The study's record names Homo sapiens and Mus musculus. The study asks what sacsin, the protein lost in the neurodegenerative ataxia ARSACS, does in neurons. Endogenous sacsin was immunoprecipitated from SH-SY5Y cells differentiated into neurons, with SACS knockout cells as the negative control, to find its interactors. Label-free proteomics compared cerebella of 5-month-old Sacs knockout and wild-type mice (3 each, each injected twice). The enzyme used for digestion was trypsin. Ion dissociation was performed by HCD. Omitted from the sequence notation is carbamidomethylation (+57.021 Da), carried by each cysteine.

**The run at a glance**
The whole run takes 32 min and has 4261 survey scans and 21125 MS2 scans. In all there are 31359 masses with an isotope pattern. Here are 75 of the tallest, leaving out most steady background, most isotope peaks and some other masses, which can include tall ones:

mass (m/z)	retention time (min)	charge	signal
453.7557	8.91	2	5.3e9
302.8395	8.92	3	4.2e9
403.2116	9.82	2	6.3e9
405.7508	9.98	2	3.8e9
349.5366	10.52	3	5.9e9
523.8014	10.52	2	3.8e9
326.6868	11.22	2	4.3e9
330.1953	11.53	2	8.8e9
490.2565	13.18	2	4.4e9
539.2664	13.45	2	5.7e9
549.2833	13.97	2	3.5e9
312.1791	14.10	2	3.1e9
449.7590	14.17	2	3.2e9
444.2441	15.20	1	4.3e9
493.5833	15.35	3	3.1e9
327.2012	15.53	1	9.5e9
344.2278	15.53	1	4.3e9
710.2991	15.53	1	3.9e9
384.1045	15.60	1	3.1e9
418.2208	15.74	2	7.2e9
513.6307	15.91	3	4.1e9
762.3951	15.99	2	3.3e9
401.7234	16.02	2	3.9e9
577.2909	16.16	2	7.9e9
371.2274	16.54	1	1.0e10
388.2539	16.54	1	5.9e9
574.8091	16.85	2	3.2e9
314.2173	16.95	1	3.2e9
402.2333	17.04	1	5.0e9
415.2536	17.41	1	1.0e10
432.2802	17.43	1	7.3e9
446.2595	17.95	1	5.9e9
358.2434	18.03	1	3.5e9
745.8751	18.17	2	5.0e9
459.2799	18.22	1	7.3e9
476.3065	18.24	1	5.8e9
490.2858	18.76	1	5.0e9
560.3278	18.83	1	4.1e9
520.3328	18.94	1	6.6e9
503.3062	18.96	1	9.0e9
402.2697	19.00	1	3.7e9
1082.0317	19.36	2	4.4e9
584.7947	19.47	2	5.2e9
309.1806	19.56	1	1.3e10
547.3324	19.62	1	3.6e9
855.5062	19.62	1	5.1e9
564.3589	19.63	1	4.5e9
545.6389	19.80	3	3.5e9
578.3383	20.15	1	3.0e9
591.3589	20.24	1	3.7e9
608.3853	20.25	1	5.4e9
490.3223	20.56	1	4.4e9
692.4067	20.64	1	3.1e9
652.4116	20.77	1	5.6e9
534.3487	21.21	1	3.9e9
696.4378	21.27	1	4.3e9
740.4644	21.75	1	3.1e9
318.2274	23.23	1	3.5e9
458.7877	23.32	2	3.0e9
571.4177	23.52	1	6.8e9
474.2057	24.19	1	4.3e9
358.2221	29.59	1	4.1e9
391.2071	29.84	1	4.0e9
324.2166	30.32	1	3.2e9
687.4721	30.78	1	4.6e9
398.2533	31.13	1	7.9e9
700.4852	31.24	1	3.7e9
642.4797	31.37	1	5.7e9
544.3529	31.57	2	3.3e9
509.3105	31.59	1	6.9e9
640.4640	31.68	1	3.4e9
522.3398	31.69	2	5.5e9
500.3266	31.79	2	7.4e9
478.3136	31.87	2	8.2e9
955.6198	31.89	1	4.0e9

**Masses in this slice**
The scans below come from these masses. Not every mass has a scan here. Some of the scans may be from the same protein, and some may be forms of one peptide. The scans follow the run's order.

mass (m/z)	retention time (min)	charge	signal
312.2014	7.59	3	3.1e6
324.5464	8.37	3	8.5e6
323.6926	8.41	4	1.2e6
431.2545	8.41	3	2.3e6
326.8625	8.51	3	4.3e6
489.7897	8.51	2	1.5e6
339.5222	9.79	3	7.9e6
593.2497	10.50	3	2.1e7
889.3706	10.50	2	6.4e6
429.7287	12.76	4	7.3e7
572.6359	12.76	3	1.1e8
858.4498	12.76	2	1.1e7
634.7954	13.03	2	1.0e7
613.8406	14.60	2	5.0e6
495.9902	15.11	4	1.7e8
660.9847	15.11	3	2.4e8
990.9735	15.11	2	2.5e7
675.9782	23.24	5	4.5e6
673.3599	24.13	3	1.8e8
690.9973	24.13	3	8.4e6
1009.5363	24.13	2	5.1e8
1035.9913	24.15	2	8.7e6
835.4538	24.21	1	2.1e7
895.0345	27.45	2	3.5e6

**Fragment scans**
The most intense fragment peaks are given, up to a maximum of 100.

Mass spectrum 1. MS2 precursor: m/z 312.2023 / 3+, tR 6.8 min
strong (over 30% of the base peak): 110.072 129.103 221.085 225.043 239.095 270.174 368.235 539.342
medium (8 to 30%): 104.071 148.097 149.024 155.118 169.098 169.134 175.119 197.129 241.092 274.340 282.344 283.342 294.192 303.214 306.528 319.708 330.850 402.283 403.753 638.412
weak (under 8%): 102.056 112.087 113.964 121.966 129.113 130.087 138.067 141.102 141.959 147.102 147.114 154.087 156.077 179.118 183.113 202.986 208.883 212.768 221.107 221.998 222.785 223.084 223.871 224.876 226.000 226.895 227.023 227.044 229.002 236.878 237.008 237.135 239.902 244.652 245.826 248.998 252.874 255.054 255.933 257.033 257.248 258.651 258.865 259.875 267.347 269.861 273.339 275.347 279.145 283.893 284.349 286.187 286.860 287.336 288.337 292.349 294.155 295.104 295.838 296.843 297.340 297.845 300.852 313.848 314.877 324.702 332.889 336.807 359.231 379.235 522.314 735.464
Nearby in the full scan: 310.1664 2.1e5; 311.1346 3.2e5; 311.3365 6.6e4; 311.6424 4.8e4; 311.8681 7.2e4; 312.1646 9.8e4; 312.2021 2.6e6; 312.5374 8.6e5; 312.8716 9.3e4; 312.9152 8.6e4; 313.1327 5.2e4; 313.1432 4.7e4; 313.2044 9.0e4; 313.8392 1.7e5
Proposed sequence: KAPVHVKR [confident]
Annotation: [(175.119, "y1"), (303.214, "y2"), (402.283, "y3"), (539.342, "y4"), (270.174, "y4^2"), (638.412, "y5"), (319.708, "y5^2"), (735.464, "y6"), (368.235, "y6^2"), (245.826, "y6^3"), (403.753, "y7^2"), (286.187, "y2-NH3"), (522.314, "y4-NH3"), (183.113, "b2-NH3"), (379.235, "b4-NH3"), (258.651, "b5-NH3^2"), (306.528, "parent-NH3^3"), (110.072, "Imm-H"), (112.087, "Imm-R-NH3"), (129.113, "Imm-R")]

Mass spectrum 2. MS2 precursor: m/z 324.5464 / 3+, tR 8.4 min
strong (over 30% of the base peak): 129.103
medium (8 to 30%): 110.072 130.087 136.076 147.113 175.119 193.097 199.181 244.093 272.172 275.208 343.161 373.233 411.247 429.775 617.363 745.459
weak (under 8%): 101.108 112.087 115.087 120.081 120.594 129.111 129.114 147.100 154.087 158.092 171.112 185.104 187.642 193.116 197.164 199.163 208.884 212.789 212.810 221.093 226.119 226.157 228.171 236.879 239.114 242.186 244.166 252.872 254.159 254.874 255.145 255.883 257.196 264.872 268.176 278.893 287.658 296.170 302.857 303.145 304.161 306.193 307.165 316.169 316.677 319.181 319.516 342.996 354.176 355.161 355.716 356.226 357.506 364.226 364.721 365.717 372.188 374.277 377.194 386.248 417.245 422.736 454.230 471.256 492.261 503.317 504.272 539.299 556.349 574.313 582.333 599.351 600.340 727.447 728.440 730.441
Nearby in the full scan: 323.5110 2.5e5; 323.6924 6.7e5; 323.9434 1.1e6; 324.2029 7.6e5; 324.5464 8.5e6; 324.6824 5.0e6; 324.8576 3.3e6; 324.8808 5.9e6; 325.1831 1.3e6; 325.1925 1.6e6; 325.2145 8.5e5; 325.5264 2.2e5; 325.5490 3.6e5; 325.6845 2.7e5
Proposed sequence: IIKNEVKK [confident]
Annotation: [(147.113, "y1"), (275.208, "y2"), (374.277, "y3"), (187.642, "y3^2"), (503.317, "y4"), (617.363, "y5"), (745.459, "y6"), (373.233, "y6^2"), (429.775, "y7^2"), (129.103, "y1-H2O"), (130.087, "y1-NH3"), (257.196, "y2-H2O"), (599.351, "y5-H2O"), (600.340, "y5-NH3"), (727.447, "y6-H2O"), (364.226, "y6-H2O^2"), (364.721, "y6-NH3^2"), (226.157, "b4-H2O^2"), (199.181, "a2"), (343.161, "int NEV"), (354.176, "int KNE-H2O"), (372.188, "int KNE"), (471.256, "int KNEV"), (101.108, "Imm-K")]

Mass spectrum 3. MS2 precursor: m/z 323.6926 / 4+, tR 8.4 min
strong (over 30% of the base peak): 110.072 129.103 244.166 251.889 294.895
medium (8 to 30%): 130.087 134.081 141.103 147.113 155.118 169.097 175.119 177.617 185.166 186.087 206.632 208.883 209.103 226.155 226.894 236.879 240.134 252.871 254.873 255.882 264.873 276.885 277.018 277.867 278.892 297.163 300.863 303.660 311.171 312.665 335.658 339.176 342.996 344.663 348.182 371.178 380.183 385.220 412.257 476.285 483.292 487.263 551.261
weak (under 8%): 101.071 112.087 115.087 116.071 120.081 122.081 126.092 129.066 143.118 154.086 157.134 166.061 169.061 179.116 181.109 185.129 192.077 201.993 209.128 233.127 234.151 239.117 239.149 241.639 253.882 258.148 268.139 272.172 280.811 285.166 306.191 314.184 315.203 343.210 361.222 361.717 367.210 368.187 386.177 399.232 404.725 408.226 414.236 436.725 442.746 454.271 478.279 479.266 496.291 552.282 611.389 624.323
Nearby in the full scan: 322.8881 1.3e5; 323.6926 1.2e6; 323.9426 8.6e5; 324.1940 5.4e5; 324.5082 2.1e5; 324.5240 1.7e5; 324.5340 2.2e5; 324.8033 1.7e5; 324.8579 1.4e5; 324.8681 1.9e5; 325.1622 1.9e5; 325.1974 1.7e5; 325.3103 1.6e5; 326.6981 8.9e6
Proposed sequence: GQKAPAQKAPAPK [confident]
Annotation: [(147.113, "y1"), (244.166, "y2"), (315.203, "y3"), (412.257, "y4"), (206.632, "y4^2"), (483.292, "y5"), (611.389, "y6"), (454.271, "y9^2"), (186.087, "b2"), (314.184, "b3"), (385.220, "b4"), (241.639, "b5^2"), (129.103, "y1-H2O"), (130.087, "y1-NH3"), (226.155, "y2-H2O"), (361.717, "y7-NH3^2"), (169.061, "b2-NH3"), (367.210, "b4-H2O"), (233.127, "b5-NH3^2"), (101.071, "Imm-Q")]

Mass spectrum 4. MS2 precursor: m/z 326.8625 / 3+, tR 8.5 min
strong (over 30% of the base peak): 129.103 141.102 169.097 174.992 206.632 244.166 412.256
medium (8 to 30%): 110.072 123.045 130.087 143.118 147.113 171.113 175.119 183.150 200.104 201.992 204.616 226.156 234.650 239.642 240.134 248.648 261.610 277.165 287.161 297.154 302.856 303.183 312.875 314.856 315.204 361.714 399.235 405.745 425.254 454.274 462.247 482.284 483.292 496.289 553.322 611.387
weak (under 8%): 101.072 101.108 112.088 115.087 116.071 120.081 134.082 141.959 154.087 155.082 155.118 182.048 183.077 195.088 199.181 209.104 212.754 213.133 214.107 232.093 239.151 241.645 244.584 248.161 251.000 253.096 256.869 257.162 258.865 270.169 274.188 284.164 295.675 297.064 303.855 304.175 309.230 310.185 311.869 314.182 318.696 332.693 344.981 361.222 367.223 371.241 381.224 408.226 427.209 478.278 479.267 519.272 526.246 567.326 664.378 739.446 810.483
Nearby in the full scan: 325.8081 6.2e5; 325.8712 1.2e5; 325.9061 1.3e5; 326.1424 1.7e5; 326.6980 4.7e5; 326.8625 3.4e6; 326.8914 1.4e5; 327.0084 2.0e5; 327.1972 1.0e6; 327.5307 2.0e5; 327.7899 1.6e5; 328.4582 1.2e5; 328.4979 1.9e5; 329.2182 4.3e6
Against scan 3, the neutral mass is about 313.18 Da lighter. Recurring here: that scan's y1, y2, y3, y4, y4^2, y5, y6 and y9^2.
Proposed sequence: APAQKAPAPK [confident]
Annotation: [(147.113, "y1"), (244.166, "y2"), (315.204, "y3"), (412.256, "y4"), (206.632, "y4^2"), (483.292, "y5"), (611.387, "y6"), (739.446, "y7"), (810.483, "y8"), (405.745, "y8^2"), (454.274, "y9^2"), (303.183, "y9^3"), (169.097, "b2"), (240.134, "b3"), (496.289, "b5"), (248.648, "b5^2"), (567.326, "b6"), (284.164, "b6^2"), (664.378, "b7"), (332.693, "b7^2"), (129.103, "y1-H2O"), (130.087, "y1-NH3"), (226.156, "y2-H2O"), (361.714, "y7-NH3^2"), (478.278, "b5-H2O"), (479.267, "b5-NH3"), (239.642, "b5-H2O^2"), (408.226, "b9-NH3^2"), (141.102, "a2"), (200.104, "int AQ"), (257.162, "int QK"), (297.154, "int PAQ"), (399.235, "int AQKA"), (425.254, "int PAQK"), (101.072, "Imm-Q"), (101.108, "Imm-K")]

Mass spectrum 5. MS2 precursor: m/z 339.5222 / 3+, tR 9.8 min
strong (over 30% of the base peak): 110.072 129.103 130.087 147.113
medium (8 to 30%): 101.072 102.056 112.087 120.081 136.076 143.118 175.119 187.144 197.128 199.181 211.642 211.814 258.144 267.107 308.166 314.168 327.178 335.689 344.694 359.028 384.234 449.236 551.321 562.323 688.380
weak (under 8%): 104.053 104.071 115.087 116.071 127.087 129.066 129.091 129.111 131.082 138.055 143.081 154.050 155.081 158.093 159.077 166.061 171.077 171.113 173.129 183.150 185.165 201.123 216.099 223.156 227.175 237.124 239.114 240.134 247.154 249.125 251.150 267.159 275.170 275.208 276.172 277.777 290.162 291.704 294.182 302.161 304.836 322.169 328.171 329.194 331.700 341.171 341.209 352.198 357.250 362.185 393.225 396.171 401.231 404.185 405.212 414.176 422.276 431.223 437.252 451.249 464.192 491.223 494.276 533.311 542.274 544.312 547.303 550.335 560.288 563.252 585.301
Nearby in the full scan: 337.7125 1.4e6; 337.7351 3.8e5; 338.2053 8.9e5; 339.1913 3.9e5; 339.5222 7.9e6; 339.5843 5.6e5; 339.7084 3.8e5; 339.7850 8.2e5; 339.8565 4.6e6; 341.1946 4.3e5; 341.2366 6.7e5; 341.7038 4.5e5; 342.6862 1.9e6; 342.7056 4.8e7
Proposed sequence: NTIHEFKK [leaning] or NTLHEFKK [doubtful]
These differ only by I and L, which have the same mass.
Annotation (first sequence): [(147.113, "y1"), (275.208, "y2"), (422.276, "y3"), (211.642, "y3^2"), (551.321, "y4"), (688.380, "y5"), (344.694, "y5^2"), (401.231, "y6^2"), (216.099, "b2"), (129.103, "y1-H2O"), (130.087, "y1-NH3"), (533.311, "y4-H2O"), (267.159, "y4-H2O^2"), (335.689, "y5-H2O^2"), (352.198, "int TIH"), (396.171, "int HEF-H2O"), (405.212, "int EFK"), (414.176, "int HEF"), (542.274, "int HEFK"), (102.056, "Imm-E"), (110.072, "Imm-H"), (120.081, "Imm-F")]

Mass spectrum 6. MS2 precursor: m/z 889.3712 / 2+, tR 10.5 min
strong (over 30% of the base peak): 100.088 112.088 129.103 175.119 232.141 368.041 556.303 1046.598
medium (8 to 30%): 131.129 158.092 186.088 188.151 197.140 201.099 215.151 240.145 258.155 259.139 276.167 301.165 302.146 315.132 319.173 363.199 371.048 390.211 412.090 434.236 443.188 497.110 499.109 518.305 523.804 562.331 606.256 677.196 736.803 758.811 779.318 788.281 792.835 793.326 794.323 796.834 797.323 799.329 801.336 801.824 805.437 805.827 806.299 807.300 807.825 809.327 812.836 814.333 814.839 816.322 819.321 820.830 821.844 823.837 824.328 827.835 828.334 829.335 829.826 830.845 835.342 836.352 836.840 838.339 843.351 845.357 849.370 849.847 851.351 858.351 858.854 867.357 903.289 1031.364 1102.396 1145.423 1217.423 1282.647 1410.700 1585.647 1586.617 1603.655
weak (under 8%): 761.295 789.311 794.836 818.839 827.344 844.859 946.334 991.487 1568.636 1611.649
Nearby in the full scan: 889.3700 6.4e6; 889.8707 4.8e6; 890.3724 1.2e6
Proposed sequence: NAEQYKDQADKASTR plus an iron(III) ion in place of three protons (+52.911 Da), site not determined [fairly confident]
Annotation: [(175.119, "y1"), (276.167, "y2"), (363.199, "y3"), (434.236, "y4"), (562.331, "y5"), (991.487, "y9"), (1282.647, "y11"), (1410.700, "y12"), (796.834, "y13^2"), (186.088, "b2"), (368.041, "b3"), (258.155, "y2-H2O"), (259.139, "y2-NH3"), (823.837, "y14-NH3^2"), (158.092, "a2"), (112.088, "Imm-R-NH3")]

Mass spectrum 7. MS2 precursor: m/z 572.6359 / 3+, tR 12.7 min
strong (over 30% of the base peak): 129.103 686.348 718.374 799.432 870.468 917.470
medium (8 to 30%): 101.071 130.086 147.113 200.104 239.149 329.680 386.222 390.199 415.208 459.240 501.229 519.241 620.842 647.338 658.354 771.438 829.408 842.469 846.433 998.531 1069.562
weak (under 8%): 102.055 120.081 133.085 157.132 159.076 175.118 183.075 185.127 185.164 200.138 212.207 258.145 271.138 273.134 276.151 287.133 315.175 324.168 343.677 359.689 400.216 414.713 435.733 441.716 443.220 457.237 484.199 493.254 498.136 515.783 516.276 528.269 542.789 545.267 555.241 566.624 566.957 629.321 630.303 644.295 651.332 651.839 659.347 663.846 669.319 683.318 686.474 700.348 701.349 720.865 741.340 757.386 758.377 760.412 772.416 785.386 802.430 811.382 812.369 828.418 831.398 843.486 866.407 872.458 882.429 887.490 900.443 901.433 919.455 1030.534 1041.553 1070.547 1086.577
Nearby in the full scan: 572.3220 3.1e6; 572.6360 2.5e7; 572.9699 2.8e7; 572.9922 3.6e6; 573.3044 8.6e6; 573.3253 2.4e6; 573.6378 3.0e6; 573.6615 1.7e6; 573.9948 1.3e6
Proposed sequence: ASREEILAQAKENEK [confident]
Annotation: [(147.113, "y1"), (276.151, "y2"), (390.199, "y3"), (519.241, "y4"), (647.338, "y5"), (324.168, "y5^2"), (718.374, "y6"), (359.689, "y6^2"), (846.433, "y7"), (917.470, "y8"), (459.240, "y8^2"), (1030.534, "y9"), (515.783, "y9^2"), (159.076, "b2"), (315.175, "b3"), (287.133, "b5^2"), (686.348, "b6"), (343.677, "b6^2"), (799.432, "b7"), (400.216, "b7^2"), (870.468, "b8"), (435.733, "b8^2"), (998.531, "b9"), (1069.562, "b10"), (663.846, "b12^2"), (720.865, "b13^2"), (785.386, "b14^2"), (129.103, "y1-H2O"), (130.086, "y1-NH3"), (258.145, "y2-H2O"), (501.229, "y4-H2O"), (629.321, "y5-H2O"), (630.303, "y5-NH3"), (701.349, "y6-NH3"), (828.418, "y7-H2O"), (829.408, "y7-NH3"), (414.713, "y7-H2O^2"), (415.208, "y7-NH3^2"), (900.443, "y8-NH3"), (555.241, "b5-H2O"), (669.319, "b6-NH3"), (658.354, "a6"), (771.438, "a7"), (842.469, "a8"), (566.624, "parent-H2O^3"), (566.957, "parent-NH3^3"), (157.132, "int LA-CO"), (185.127, "int LA"), (200.104, "int AQ"), (200.138, "int AK"), (271.138, "int AQA"), (457.237, "int QAKE"), (101.071, "Imm-Q"), (102.055, "Imm-E")]

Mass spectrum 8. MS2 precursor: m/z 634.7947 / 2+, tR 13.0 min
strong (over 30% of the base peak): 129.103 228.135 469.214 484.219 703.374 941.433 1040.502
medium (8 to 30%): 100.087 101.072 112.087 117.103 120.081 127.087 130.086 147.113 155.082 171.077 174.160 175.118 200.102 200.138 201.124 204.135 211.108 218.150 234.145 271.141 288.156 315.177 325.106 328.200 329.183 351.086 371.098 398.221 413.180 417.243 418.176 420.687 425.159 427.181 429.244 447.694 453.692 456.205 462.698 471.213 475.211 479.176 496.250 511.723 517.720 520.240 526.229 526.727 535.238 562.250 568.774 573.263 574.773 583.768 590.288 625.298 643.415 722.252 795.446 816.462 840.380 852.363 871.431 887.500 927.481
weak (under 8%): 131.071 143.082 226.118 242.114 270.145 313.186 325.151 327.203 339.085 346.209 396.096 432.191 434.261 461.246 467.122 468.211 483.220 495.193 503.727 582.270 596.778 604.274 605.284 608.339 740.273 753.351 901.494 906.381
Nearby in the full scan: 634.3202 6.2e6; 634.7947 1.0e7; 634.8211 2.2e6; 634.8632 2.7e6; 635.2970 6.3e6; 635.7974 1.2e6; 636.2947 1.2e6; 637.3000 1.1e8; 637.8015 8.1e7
Proposed sequence: ASREEILAQAK with an iron(III) ion in place of three protons (+52.911 Da); the site is not settled [tentative]
Annotation: [(147.113, "y1"), (218.150, "y2"), (346.209, "y3"), (417.243, "y4"), (643.415, "y6"), (315.177, "b3"), (526.229, "b9^2"), (129.103, "y1-H2O"), (130.086, "y1-NH3"), (200.138, "y2-H2O"), (201.124, "y2-NH3"), (328.200, "y3-H2O"), (329.183, "y3-NH3"), (101.072, "Imm-Q"), (112.087, "Imm-R-NH3")]

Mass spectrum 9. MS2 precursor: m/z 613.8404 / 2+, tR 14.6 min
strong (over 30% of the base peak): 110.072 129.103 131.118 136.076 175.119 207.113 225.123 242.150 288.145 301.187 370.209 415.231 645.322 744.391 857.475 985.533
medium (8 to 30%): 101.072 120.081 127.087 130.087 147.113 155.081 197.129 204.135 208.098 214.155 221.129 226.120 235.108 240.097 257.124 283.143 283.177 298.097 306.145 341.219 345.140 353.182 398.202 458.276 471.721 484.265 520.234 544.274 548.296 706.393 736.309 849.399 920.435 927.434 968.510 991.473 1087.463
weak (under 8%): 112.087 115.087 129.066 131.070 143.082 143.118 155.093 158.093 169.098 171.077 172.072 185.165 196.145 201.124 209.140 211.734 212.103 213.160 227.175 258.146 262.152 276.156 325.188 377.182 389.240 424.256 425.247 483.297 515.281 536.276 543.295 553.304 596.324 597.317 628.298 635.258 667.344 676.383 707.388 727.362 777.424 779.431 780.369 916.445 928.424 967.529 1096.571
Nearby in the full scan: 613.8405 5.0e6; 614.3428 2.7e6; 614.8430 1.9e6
Proposed sequence: LQQLVTENPGK [confident]
Annotation: [(147.113, "y1"), (204.135, "y2"), (301.187, "y3"), (415.231, "y4"), (544.274, "y5"), (645.322, "y6"), (744.391, "y7"), (857.475, "y8"), (985.533, "y9"), (242.150, "b2"), (370.209, "b3"), (483.297, "b4"), (129.103, "y1-H2O"), (130.087, "y1-NH3"), (283.177, "y3-H2O"), (398.202, "y4-NH3"), (628.298, "y6-NH3"), (727.362, "y7-NH3"), (967.529, "y9-H2O"), (968.510, "y9-NH3"), (484.265, "y9-H2O^2"), (1096.571, "y10-NH3"), (548.296, "y10-H2O^2"), (225.123, "b2-NH3"), (353.182, "b3-NH3"), (214.155, "a2"), (127.087, "int PG-CO"), (155.081, "int PG"), (185.165, "int LV-CO"), (201.124, "int VT"), (212.103, "int NP"), (213.160, "int LV"), (257.124, "int QQ"), (341.219, "int QLV"), (345.140, "int TEN"), (101.072, "Imm-Q")]

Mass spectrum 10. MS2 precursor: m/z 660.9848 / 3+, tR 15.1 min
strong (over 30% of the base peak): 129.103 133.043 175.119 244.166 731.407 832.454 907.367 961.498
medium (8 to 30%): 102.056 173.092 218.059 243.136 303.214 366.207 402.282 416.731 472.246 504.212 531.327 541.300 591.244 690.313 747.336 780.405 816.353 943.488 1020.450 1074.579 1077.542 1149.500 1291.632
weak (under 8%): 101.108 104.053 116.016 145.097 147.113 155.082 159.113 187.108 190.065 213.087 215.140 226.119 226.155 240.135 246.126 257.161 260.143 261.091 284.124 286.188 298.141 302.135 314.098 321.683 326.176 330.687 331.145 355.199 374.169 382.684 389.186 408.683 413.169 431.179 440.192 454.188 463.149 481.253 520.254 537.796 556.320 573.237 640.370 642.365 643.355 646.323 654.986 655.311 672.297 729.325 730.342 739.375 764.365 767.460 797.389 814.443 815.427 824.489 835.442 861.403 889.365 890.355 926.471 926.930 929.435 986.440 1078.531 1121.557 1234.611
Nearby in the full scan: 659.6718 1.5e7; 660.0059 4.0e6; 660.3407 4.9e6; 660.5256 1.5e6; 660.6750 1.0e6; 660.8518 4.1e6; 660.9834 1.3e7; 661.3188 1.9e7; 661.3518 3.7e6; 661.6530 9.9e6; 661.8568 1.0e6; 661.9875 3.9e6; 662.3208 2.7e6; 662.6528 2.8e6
Proposed sequence: KMEDSVGCLETAEEVKR [confident]
Annotation: [(175.119, "y1"), (303.214, "y2"), (402.282, "y3"), (531.327, "y4"), (330.687, "y5^2"), (731.407, "y6"), (366.207, "y6^2"), (832.454, "y7"), (416.731, "y7^2"), (961.498, "y8"), (481.253, "y8^2"), (1074.579, "y9"), (537.796, "y9^2"), (1234.611, "y10"), (1291.632, "y11"), (646.323, "y11^2"), (739.375, "y13^2"), (861.403, "y15^2"), (926.930, "y16^2"), (260.143, "b2"), (389.186, "b3"), (504.212, "b4"), (591.244, "b5"), (690.313, "b6"), (747.336, "b7"), (374.169, "b7^2"), (907.367, "b8"), (454.188, "b8^2"), (1020.450, "b9"), (1149.500, "b10"), (286.188, "y2-NH3"), (257.161, "y4-H2O^2"), (642.365, "y5-H2O"), (321.683, "y5-H2O^2"), (814.443, "y7-H2O"), (815.427, "y7-NH3"), (943.488, "y8-H2O"), (472.246, "y8-H2O^2"), (573.237, "b5-H2O"), (672.297, "b6-H2O"), (729.325, "b7-H2O"), (889.365, "b8-H2O"), (101.108, "a1"), (654.986, "parent-H2O^3"), (655.311, "parent-NH3^3"), (145.097, "int TA-CO"), (155.082, "int TA-H2O"), (159.113, "int SV-CO"), (173.092, "int TA"), (187.108, "int SV"), (190.065, "int GC-CO"), (215.140, "int LE-CO"), (218.059, "int GC"), (243.136, "int LE"), (261.091, "int ME"), (284.124, "int DSV-H2O"), (302.135, "int DSV"), (331.145, "int GCL"), (431.179, "int EDSV"), (463.149, "int MEDS"), (102.056, "Imm-E"), (104.053, "Imm-M"), (133.043, "Imm-C(cam)")]

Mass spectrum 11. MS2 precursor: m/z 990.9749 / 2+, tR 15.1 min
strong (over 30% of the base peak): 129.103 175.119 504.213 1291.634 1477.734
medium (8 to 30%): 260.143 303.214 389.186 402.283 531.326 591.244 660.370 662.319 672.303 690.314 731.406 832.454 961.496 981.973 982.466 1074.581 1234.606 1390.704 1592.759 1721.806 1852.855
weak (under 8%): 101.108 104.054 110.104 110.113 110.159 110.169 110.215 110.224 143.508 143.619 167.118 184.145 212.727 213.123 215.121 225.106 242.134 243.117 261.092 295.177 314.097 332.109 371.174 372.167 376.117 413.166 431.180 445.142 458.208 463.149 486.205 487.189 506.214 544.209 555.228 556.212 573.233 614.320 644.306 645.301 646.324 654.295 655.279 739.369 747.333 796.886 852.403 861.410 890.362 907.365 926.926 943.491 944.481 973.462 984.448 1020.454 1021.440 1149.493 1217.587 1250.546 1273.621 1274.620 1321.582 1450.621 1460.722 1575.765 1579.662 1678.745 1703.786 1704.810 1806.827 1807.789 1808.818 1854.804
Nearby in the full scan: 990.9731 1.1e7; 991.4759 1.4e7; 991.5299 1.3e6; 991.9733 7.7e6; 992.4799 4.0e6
Same neutral mass as scan 10, at another charge and at about the same time. The peaks in common include that scan's y8, y9, y10, y11, y11^2, y13^2, y15^2 and y16^2.
Proposed sequence: KMEDSVGCLETAEEVKR [confident]
Annotation: [(175.119, "y1"), (303.214, "y2"), (402.283, "y3"), (531.326, "y4"), (660.370, "y5"), (731.406, "y6"), (832.454, "y7"), (961.496, "y8"), (1074.581, "y9"), (1234.606, "y10"), (1291.634, "y11"), (646.324, "y11^2"), (1390.704, "y12"), (1477.734, "y13"), (739.369, "y13^2"), (1592.759, "y14"), (796.886, "y14^2"), (1721.806, "y15"), (861.410, "y15^2"), (1852.855, "y16"), (926.926, "y16^2"), (260.143, "b2"), (389.186, "b3"), (504.213, "b4"), (591.244, "b5"), (690.314, "b6"), (747.333, "b7"), (907.365, "b8"), (1020.454, "b9"), (1149.493, "b10"), (1250.546, "b11"), (1321.582, "b12"), (1450.621, "b13"), (1579.662, "b14"), (1678.745, "b15"), (1806.827, "b16"), (943.491, "y8-H2O"), (1217.587, "y10-NH3"), (1273.621, "y11-H2O"), (1703.786, "y15-H2O"), (852.403, "y15-H2O^2"), (242.134, "b2-H2O"), (243.117, "b2-NH3"), (371.174, "b3-H2O"), (486.205, "b4-H2O"), (487.189, "b4-NH3"), (573.233, "b5-H2O"), (672.303, "b6-H2O"), (101.108, "a1"), (662.319, "a6"), (981.973, "parent-H2O^2"), (982.466, "parent-NH3^2"), (261.092, "int ME"), (314.097, "int EDS-H2O"), (332.109, "int EDS"), (376.117, "int MED"), (431.180, "int EDSV"), (463.149, "int MEDS"), (104.054, "Imm-M")]

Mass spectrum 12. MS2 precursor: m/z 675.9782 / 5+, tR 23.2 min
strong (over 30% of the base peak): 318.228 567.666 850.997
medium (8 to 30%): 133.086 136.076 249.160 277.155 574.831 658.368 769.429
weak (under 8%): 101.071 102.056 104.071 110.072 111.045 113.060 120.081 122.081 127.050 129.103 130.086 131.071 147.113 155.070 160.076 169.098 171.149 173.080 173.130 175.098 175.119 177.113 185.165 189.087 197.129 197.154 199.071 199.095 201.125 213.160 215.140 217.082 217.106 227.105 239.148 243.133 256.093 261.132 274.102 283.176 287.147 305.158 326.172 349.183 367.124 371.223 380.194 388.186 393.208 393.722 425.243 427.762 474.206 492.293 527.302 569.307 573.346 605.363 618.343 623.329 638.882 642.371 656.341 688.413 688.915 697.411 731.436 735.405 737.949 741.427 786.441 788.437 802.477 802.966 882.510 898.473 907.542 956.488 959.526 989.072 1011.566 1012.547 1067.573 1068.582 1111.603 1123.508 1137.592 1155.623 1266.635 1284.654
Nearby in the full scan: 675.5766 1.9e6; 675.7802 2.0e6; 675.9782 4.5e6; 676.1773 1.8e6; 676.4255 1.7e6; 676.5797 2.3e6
Proposed sequence: LYLHELLEGSEIYLPEVVKPPRNPELVAR isolated at M+2 [confident]
Annotation: [(175.119, "y1"), (574.831, "y10^2"), (638.882, "y11^2"), (688.413, "y12^2"), (737.949, "y13^2"), (492.293, "y13^3"), (802.477, "y14^2"), (850.997, "y15^2"), (567.666, "y15^3"), (907.542, "y16^2"), (605.363, "y16^3"), (989.072, "y17^2"), (697.411, "y18^3"), (788.437, "y21^3"), (277.155, "b2"), (527.302, "b4"), (656.341, "b5"), (769.429, "b6"), (882.510, "b7"), (1011.566, "b8"), (1068.582, "b9"), (1155.623, "b10"), (1284.654, "b11"), (1137.592, "b10-H2O"), (569.307, "b10-H2O^2"), (1266.635, "b11-H2O"), (249.160, "a2"), (741.427, "a6"), (185.165, "int LV-CO"), (189.087, "int SE-CO"), (199.071, "int SE-H2O"), (213.160, "int LV"), (215.140, "int EL-CO"), (217.082, "int SE"), (227.105, "int PE"), (243.133, "int EL"), (326.172, "int PEV"), (380.194, "int LHE"), (425.243, "int PEVV"), (102.056, "Imm-E"), (110.072, "Imm-H"), (136.076, "Imm-Y"), (688.915, "y12^2 M+1")]

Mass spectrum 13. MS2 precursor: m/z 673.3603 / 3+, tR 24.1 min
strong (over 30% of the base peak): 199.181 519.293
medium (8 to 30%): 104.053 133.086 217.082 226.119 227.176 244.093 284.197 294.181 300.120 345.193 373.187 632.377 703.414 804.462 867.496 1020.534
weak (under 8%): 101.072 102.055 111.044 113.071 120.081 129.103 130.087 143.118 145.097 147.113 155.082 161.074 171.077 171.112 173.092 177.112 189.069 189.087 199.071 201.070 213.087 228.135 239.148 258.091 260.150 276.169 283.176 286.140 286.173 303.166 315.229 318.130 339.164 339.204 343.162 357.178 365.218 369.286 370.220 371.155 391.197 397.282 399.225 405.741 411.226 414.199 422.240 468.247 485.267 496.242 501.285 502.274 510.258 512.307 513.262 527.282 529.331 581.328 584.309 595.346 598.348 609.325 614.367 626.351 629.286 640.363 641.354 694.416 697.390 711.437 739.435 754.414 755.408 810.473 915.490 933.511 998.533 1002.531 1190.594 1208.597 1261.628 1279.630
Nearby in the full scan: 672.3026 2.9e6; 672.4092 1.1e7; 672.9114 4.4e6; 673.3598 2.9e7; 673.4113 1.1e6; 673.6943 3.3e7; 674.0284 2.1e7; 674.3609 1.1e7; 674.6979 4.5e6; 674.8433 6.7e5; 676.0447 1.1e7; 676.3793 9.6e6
Proposed sequence: IIGLDQVAGMSETALPGAFK [confident]
Annotation: [(147.113, "y1"), (294.181, "y2"), (365.218, "y3"), (422.240, "y4"), (519.293, "y5"), (260.150, "y5^2"), (632.377, "y6"), (703.414, "y7"), (804.462, "y8"), (933.511, "y9"), (1020.534, "y10"), (1208.597, "y12"), (1279.630, "y13"), (227.176, "b2"), (284.197, "b3"), (397.282, "b4"), (512.307, "b5"), (640.363, "b6"), (739.435, "b7"), (810.473, "b8"), (867.496, "b9"), (998.533, "b10"), (129.103, "y1-H2O"), (130.087, "y1-NH3"), (276.169, "y2-H2O"), (915.490, "y9-H2O"), (1002.531, "y10-H2O"), (1190.594, "y12-H2O"), (1261.628, "y13-H2O"), (199.181, "a2"), (369.286, "a4"), (711.437, "a7"), (143.118, "int IG-CO"), (145.097, "int TA-CO"), (155.082, "int PG"), (161.074, "int GM-CO"), (171.112, "int IG"), (173.092, "int TA"), (189.069, "int GM"), (189.087, "int SE-CO"), (199.071, "int SE-H2O"), (217.082, "int SE"), (226.119, "int PGA"), (228.135, "int QV"), (244.093, "int DQ"), (286.140, "int GLD"), (300.120, "int SET-H2O"), (318.130, "int SET"), (339.204, "int ALPG"), (343.162, "int DQV"), (357.178, "int LDQ"), (373.187, "int PGAF"), (399.225, "int IGLD"), (414.199, "int GLDQ"), (101.072, "Imm-Q"), (102.055, "Imm-E"), (104.053, "Imm-M"), (120.081, "Imm-F")]

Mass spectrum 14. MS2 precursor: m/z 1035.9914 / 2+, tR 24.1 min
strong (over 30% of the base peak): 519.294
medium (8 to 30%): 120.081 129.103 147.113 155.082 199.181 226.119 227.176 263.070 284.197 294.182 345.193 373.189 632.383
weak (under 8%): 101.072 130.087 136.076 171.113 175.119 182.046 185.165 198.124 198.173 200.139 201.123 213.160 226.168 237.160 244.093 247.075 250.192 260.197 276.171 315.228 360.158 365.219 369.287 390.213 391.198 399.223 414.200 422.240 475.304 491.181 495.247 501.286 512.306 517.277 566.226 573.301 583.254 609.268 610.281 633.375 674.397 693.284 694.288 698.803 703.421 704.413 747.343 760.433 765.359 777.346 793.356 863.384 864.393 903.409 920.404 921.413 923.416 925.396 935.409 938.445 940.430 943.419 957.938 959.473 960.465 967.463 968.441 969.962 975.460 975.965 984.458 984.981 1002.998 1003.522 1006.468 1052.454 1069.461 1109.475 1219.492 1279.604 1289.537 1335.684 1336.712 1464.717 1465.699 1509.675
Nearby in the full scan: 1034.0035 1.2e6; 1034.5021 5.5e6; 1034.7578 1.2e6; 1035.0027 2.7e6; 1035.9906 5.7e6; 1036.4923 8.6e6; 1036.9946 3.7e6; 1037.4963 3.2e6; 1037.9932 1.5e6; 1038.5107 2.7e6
Compared with scan 13, this peptide measures about 52.91 Da heavier. Recurring here: that scan's b3, y1, y2, y3, y4, y5, y6 and y7. Shifted by that mass: scan 13's b6 to 693.284, b8 to 863.384, b9 to 920.404.
Proposed sequence: IIGLDQVAGMSETALPGAFK + an iron(III) ion in place of three protons (+52.911 Da) (site open) [fairly confident]
Annotation: [(147.113, "y1"), (294.182, "y2"), (365.219, "y3"), (422.240, "y4"), (519.294, "y5"), (632.383, "y6"), (703.421, "y7"), (227.176, "b2"), (284.197, "b3"), (693.284, "b6"), (863.384, "b8"), (920.404, "b9"), (129.103, "y1-H2O"), (130.087, "y1-NH3"), (276.171, "y2-H2O"), (1003.522, "y10-NH3"), (199.181, "a2"), (226.119, "int PGA"), (373.189, "int PGAF"), (101.072, "Imm-Q"), (120.081, "Imm-F")]

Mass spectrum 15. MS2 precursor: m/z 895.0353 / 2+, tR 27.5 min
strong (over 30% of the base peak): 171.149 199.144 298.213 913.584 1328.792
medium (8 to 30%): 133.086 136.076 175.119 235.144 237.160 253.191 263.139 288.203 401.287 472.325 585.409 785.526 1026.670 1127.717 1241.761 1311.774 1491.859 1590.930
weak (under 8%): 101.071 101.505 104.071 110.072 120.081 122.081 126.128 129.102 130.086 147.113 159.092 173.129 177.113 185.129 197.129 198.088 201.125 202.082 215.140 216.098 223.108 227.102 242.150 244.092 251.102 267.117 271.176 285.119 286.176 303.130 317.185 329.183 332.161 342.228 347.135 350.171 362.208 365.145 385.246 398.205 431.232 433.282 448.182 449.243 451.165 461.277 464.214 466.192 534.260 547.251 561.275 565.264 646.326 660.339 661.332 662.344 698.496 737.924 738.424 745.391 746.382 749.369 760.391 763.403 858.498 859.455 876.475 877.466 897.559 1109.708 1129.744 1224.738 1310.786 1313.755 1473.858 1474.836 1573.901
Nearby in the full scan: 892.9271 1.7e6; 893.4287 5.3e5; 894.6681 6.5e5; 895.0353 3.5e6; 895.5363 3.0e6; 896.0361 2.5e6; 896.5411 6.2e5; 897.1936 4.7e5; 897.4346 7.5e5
Proposed sequence: VVVYSNTIQSIIAIIR [confident]
Annotation: [(175.119, "y1"), (288.203, "y2"), (401.287, "y3"), (472.325, "y4"), (585.409, "y5"), (698.496, "y6"), (785.526, "y7"), (913.584, "y8"), (1026.670, "y9"), (1127.717, "y10"), (1241.761, "y11"), (1328.792, "y12"), (1491.859, "y13"), (1590.930, "y14"), (199.144, "b2"), (298.213, "b3"), (461.277, "b4"), (763.403, "b7"), (271.176, "y2-NH3"), (1109.708, "y10-H2O"), (1224.738, "y11-NH3"), (1310.786, "y12-H2O"), (1311.774, "y12-NH3"), (1474.836, "y13-NH3"), (737.924, "y13-NH3^2"), (1573.901, "y14-NH3"), (745.391, "b7-H2O"), (859.455, "b8-NH3"), (171.149, "a2"), (433.282, "a4"), (173.129, "int SI-CO"), (185.129, "int IA"), (197.129, "int TI-H2O"), (198.088, "int NT-H2O"), (201.125, "int SI"), (202.082, "int SN"), (215.140, "int TI"), (216.098, "int NT"), (223.108, "int YS-CO"), (235.144, "int VY-CO"), (242.150, "int IQ"), (251.102, "int YS"), (263.139, "int VY"), (285.119, "int SNT-H2O"), (303.130, "int SNT"), (329.183, "int NTI"), (332.161, "int VYS-H2O"), (347.135, "int YSN-H2O"), (350.171, "int VYS"), (362.208, "int VVY"), (365.145, "int YSN"), (385.246, "int SIIA"), (449.243, "int VVYS"), (464.214, "int VYSN"), (466.192, "int YSNT"), (101.071, "Imm-Q"), (136.076, "Imm-Y"), (738.424, "y13-NH3^2 M+1")]

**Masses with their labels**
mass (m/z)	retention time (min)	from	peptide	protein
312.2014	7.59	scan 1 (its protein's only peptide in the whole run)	KAPVHVKR	EPRS1 (rests on one peptide)
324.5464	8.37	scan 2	IIKNEVKK	RPL14
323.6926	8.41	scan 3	GQKAPAQKAPAPK	RPL14
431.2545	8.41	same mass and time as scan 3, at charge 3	GQKAPAQKAPAPK	RPL14
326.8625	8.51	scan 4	APAQKAPAPK	RPL14
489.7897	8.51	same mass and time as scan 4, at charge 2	APAQKAPAPK	RPL14
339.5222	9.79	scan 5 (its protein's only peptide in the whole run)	NTIHEFKK (I or L uncertain)	HGF (rests on one peptide)
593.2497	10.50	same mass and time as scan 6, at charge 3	NAEQYKDQADKASTR and an iron(III) ion in place of three protons (+52.911 Da), position not fixed by the fragments	MYH9
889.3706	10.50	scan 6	NAEQYKDQADKASTR + an iron(III) ion in place of three protons (+52.911 Da) (site open)	MYH9
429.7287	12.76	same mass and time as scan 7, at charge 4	ASREEILAQAKENEK	MYH9
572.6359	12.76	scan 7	ASREEILAQAKENEK	MYH9
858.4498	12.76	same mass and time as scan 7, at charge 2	ASREEILAQAKENEK	MYH9
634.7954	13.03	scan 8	ASREEILAQAK with an iron(III) ion in place of three protons (+52.911 Da); the site is not settled (only a guess)	MYH9, if the peptide is right
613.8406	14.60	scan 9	LQQLVTENPGK	MB21D2
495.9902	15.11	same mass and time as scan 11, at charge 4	KMEDSVGCLETAEEVKR	MYH9
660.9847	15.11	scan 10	KMEDSVGCLETAEEVKR	MYH9
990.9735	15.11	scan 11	KMEDSVGCLETAEEVKR	MYH9
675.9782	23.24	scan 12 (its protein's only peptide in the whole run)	LYLHELLEGSEIYLPEVVKPPRNPELVAR isolated at M+2	VMA12 (rests on one peptide)
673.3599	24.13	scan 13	IIGLDQVAGMSETALPGAFK	MYH9
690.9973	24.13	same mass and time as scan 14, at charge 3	IIGLDQVAGMSETALPGAFK with an iron(III) ion in place of three protons (+52.911 Da); the site is not settled	MYH9
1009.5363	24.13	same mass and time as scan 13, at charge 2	IIGLDQVAGMSETALPGAFK	MYH9
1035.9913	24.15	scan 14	IIGLDQVAGMSETALPGAFK with an iron(III) ion in place of three protons (+52.911 Da); the site is not settled	MYH9
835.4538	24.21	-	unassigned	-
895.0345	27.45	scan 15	VVVYSNTIQSIIAIIR	GNAI3

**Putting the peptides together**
- Scans 2, 3 and 4: 3 peptides of Large ribosomal subunit protein eL14 (RPL14, P50914). These scans cover residues 122-129 and 197-209 of its 215 residues.
- Scans 6, 7, 10, 11, 13 and 14: 4 peptides of Myosin-9 (MYH9, P35579). These scans cover residues 618-637, 1372-1388, 1659-1673 and 1857-1871 of its 1960 residues. Scan 8 may belong here too.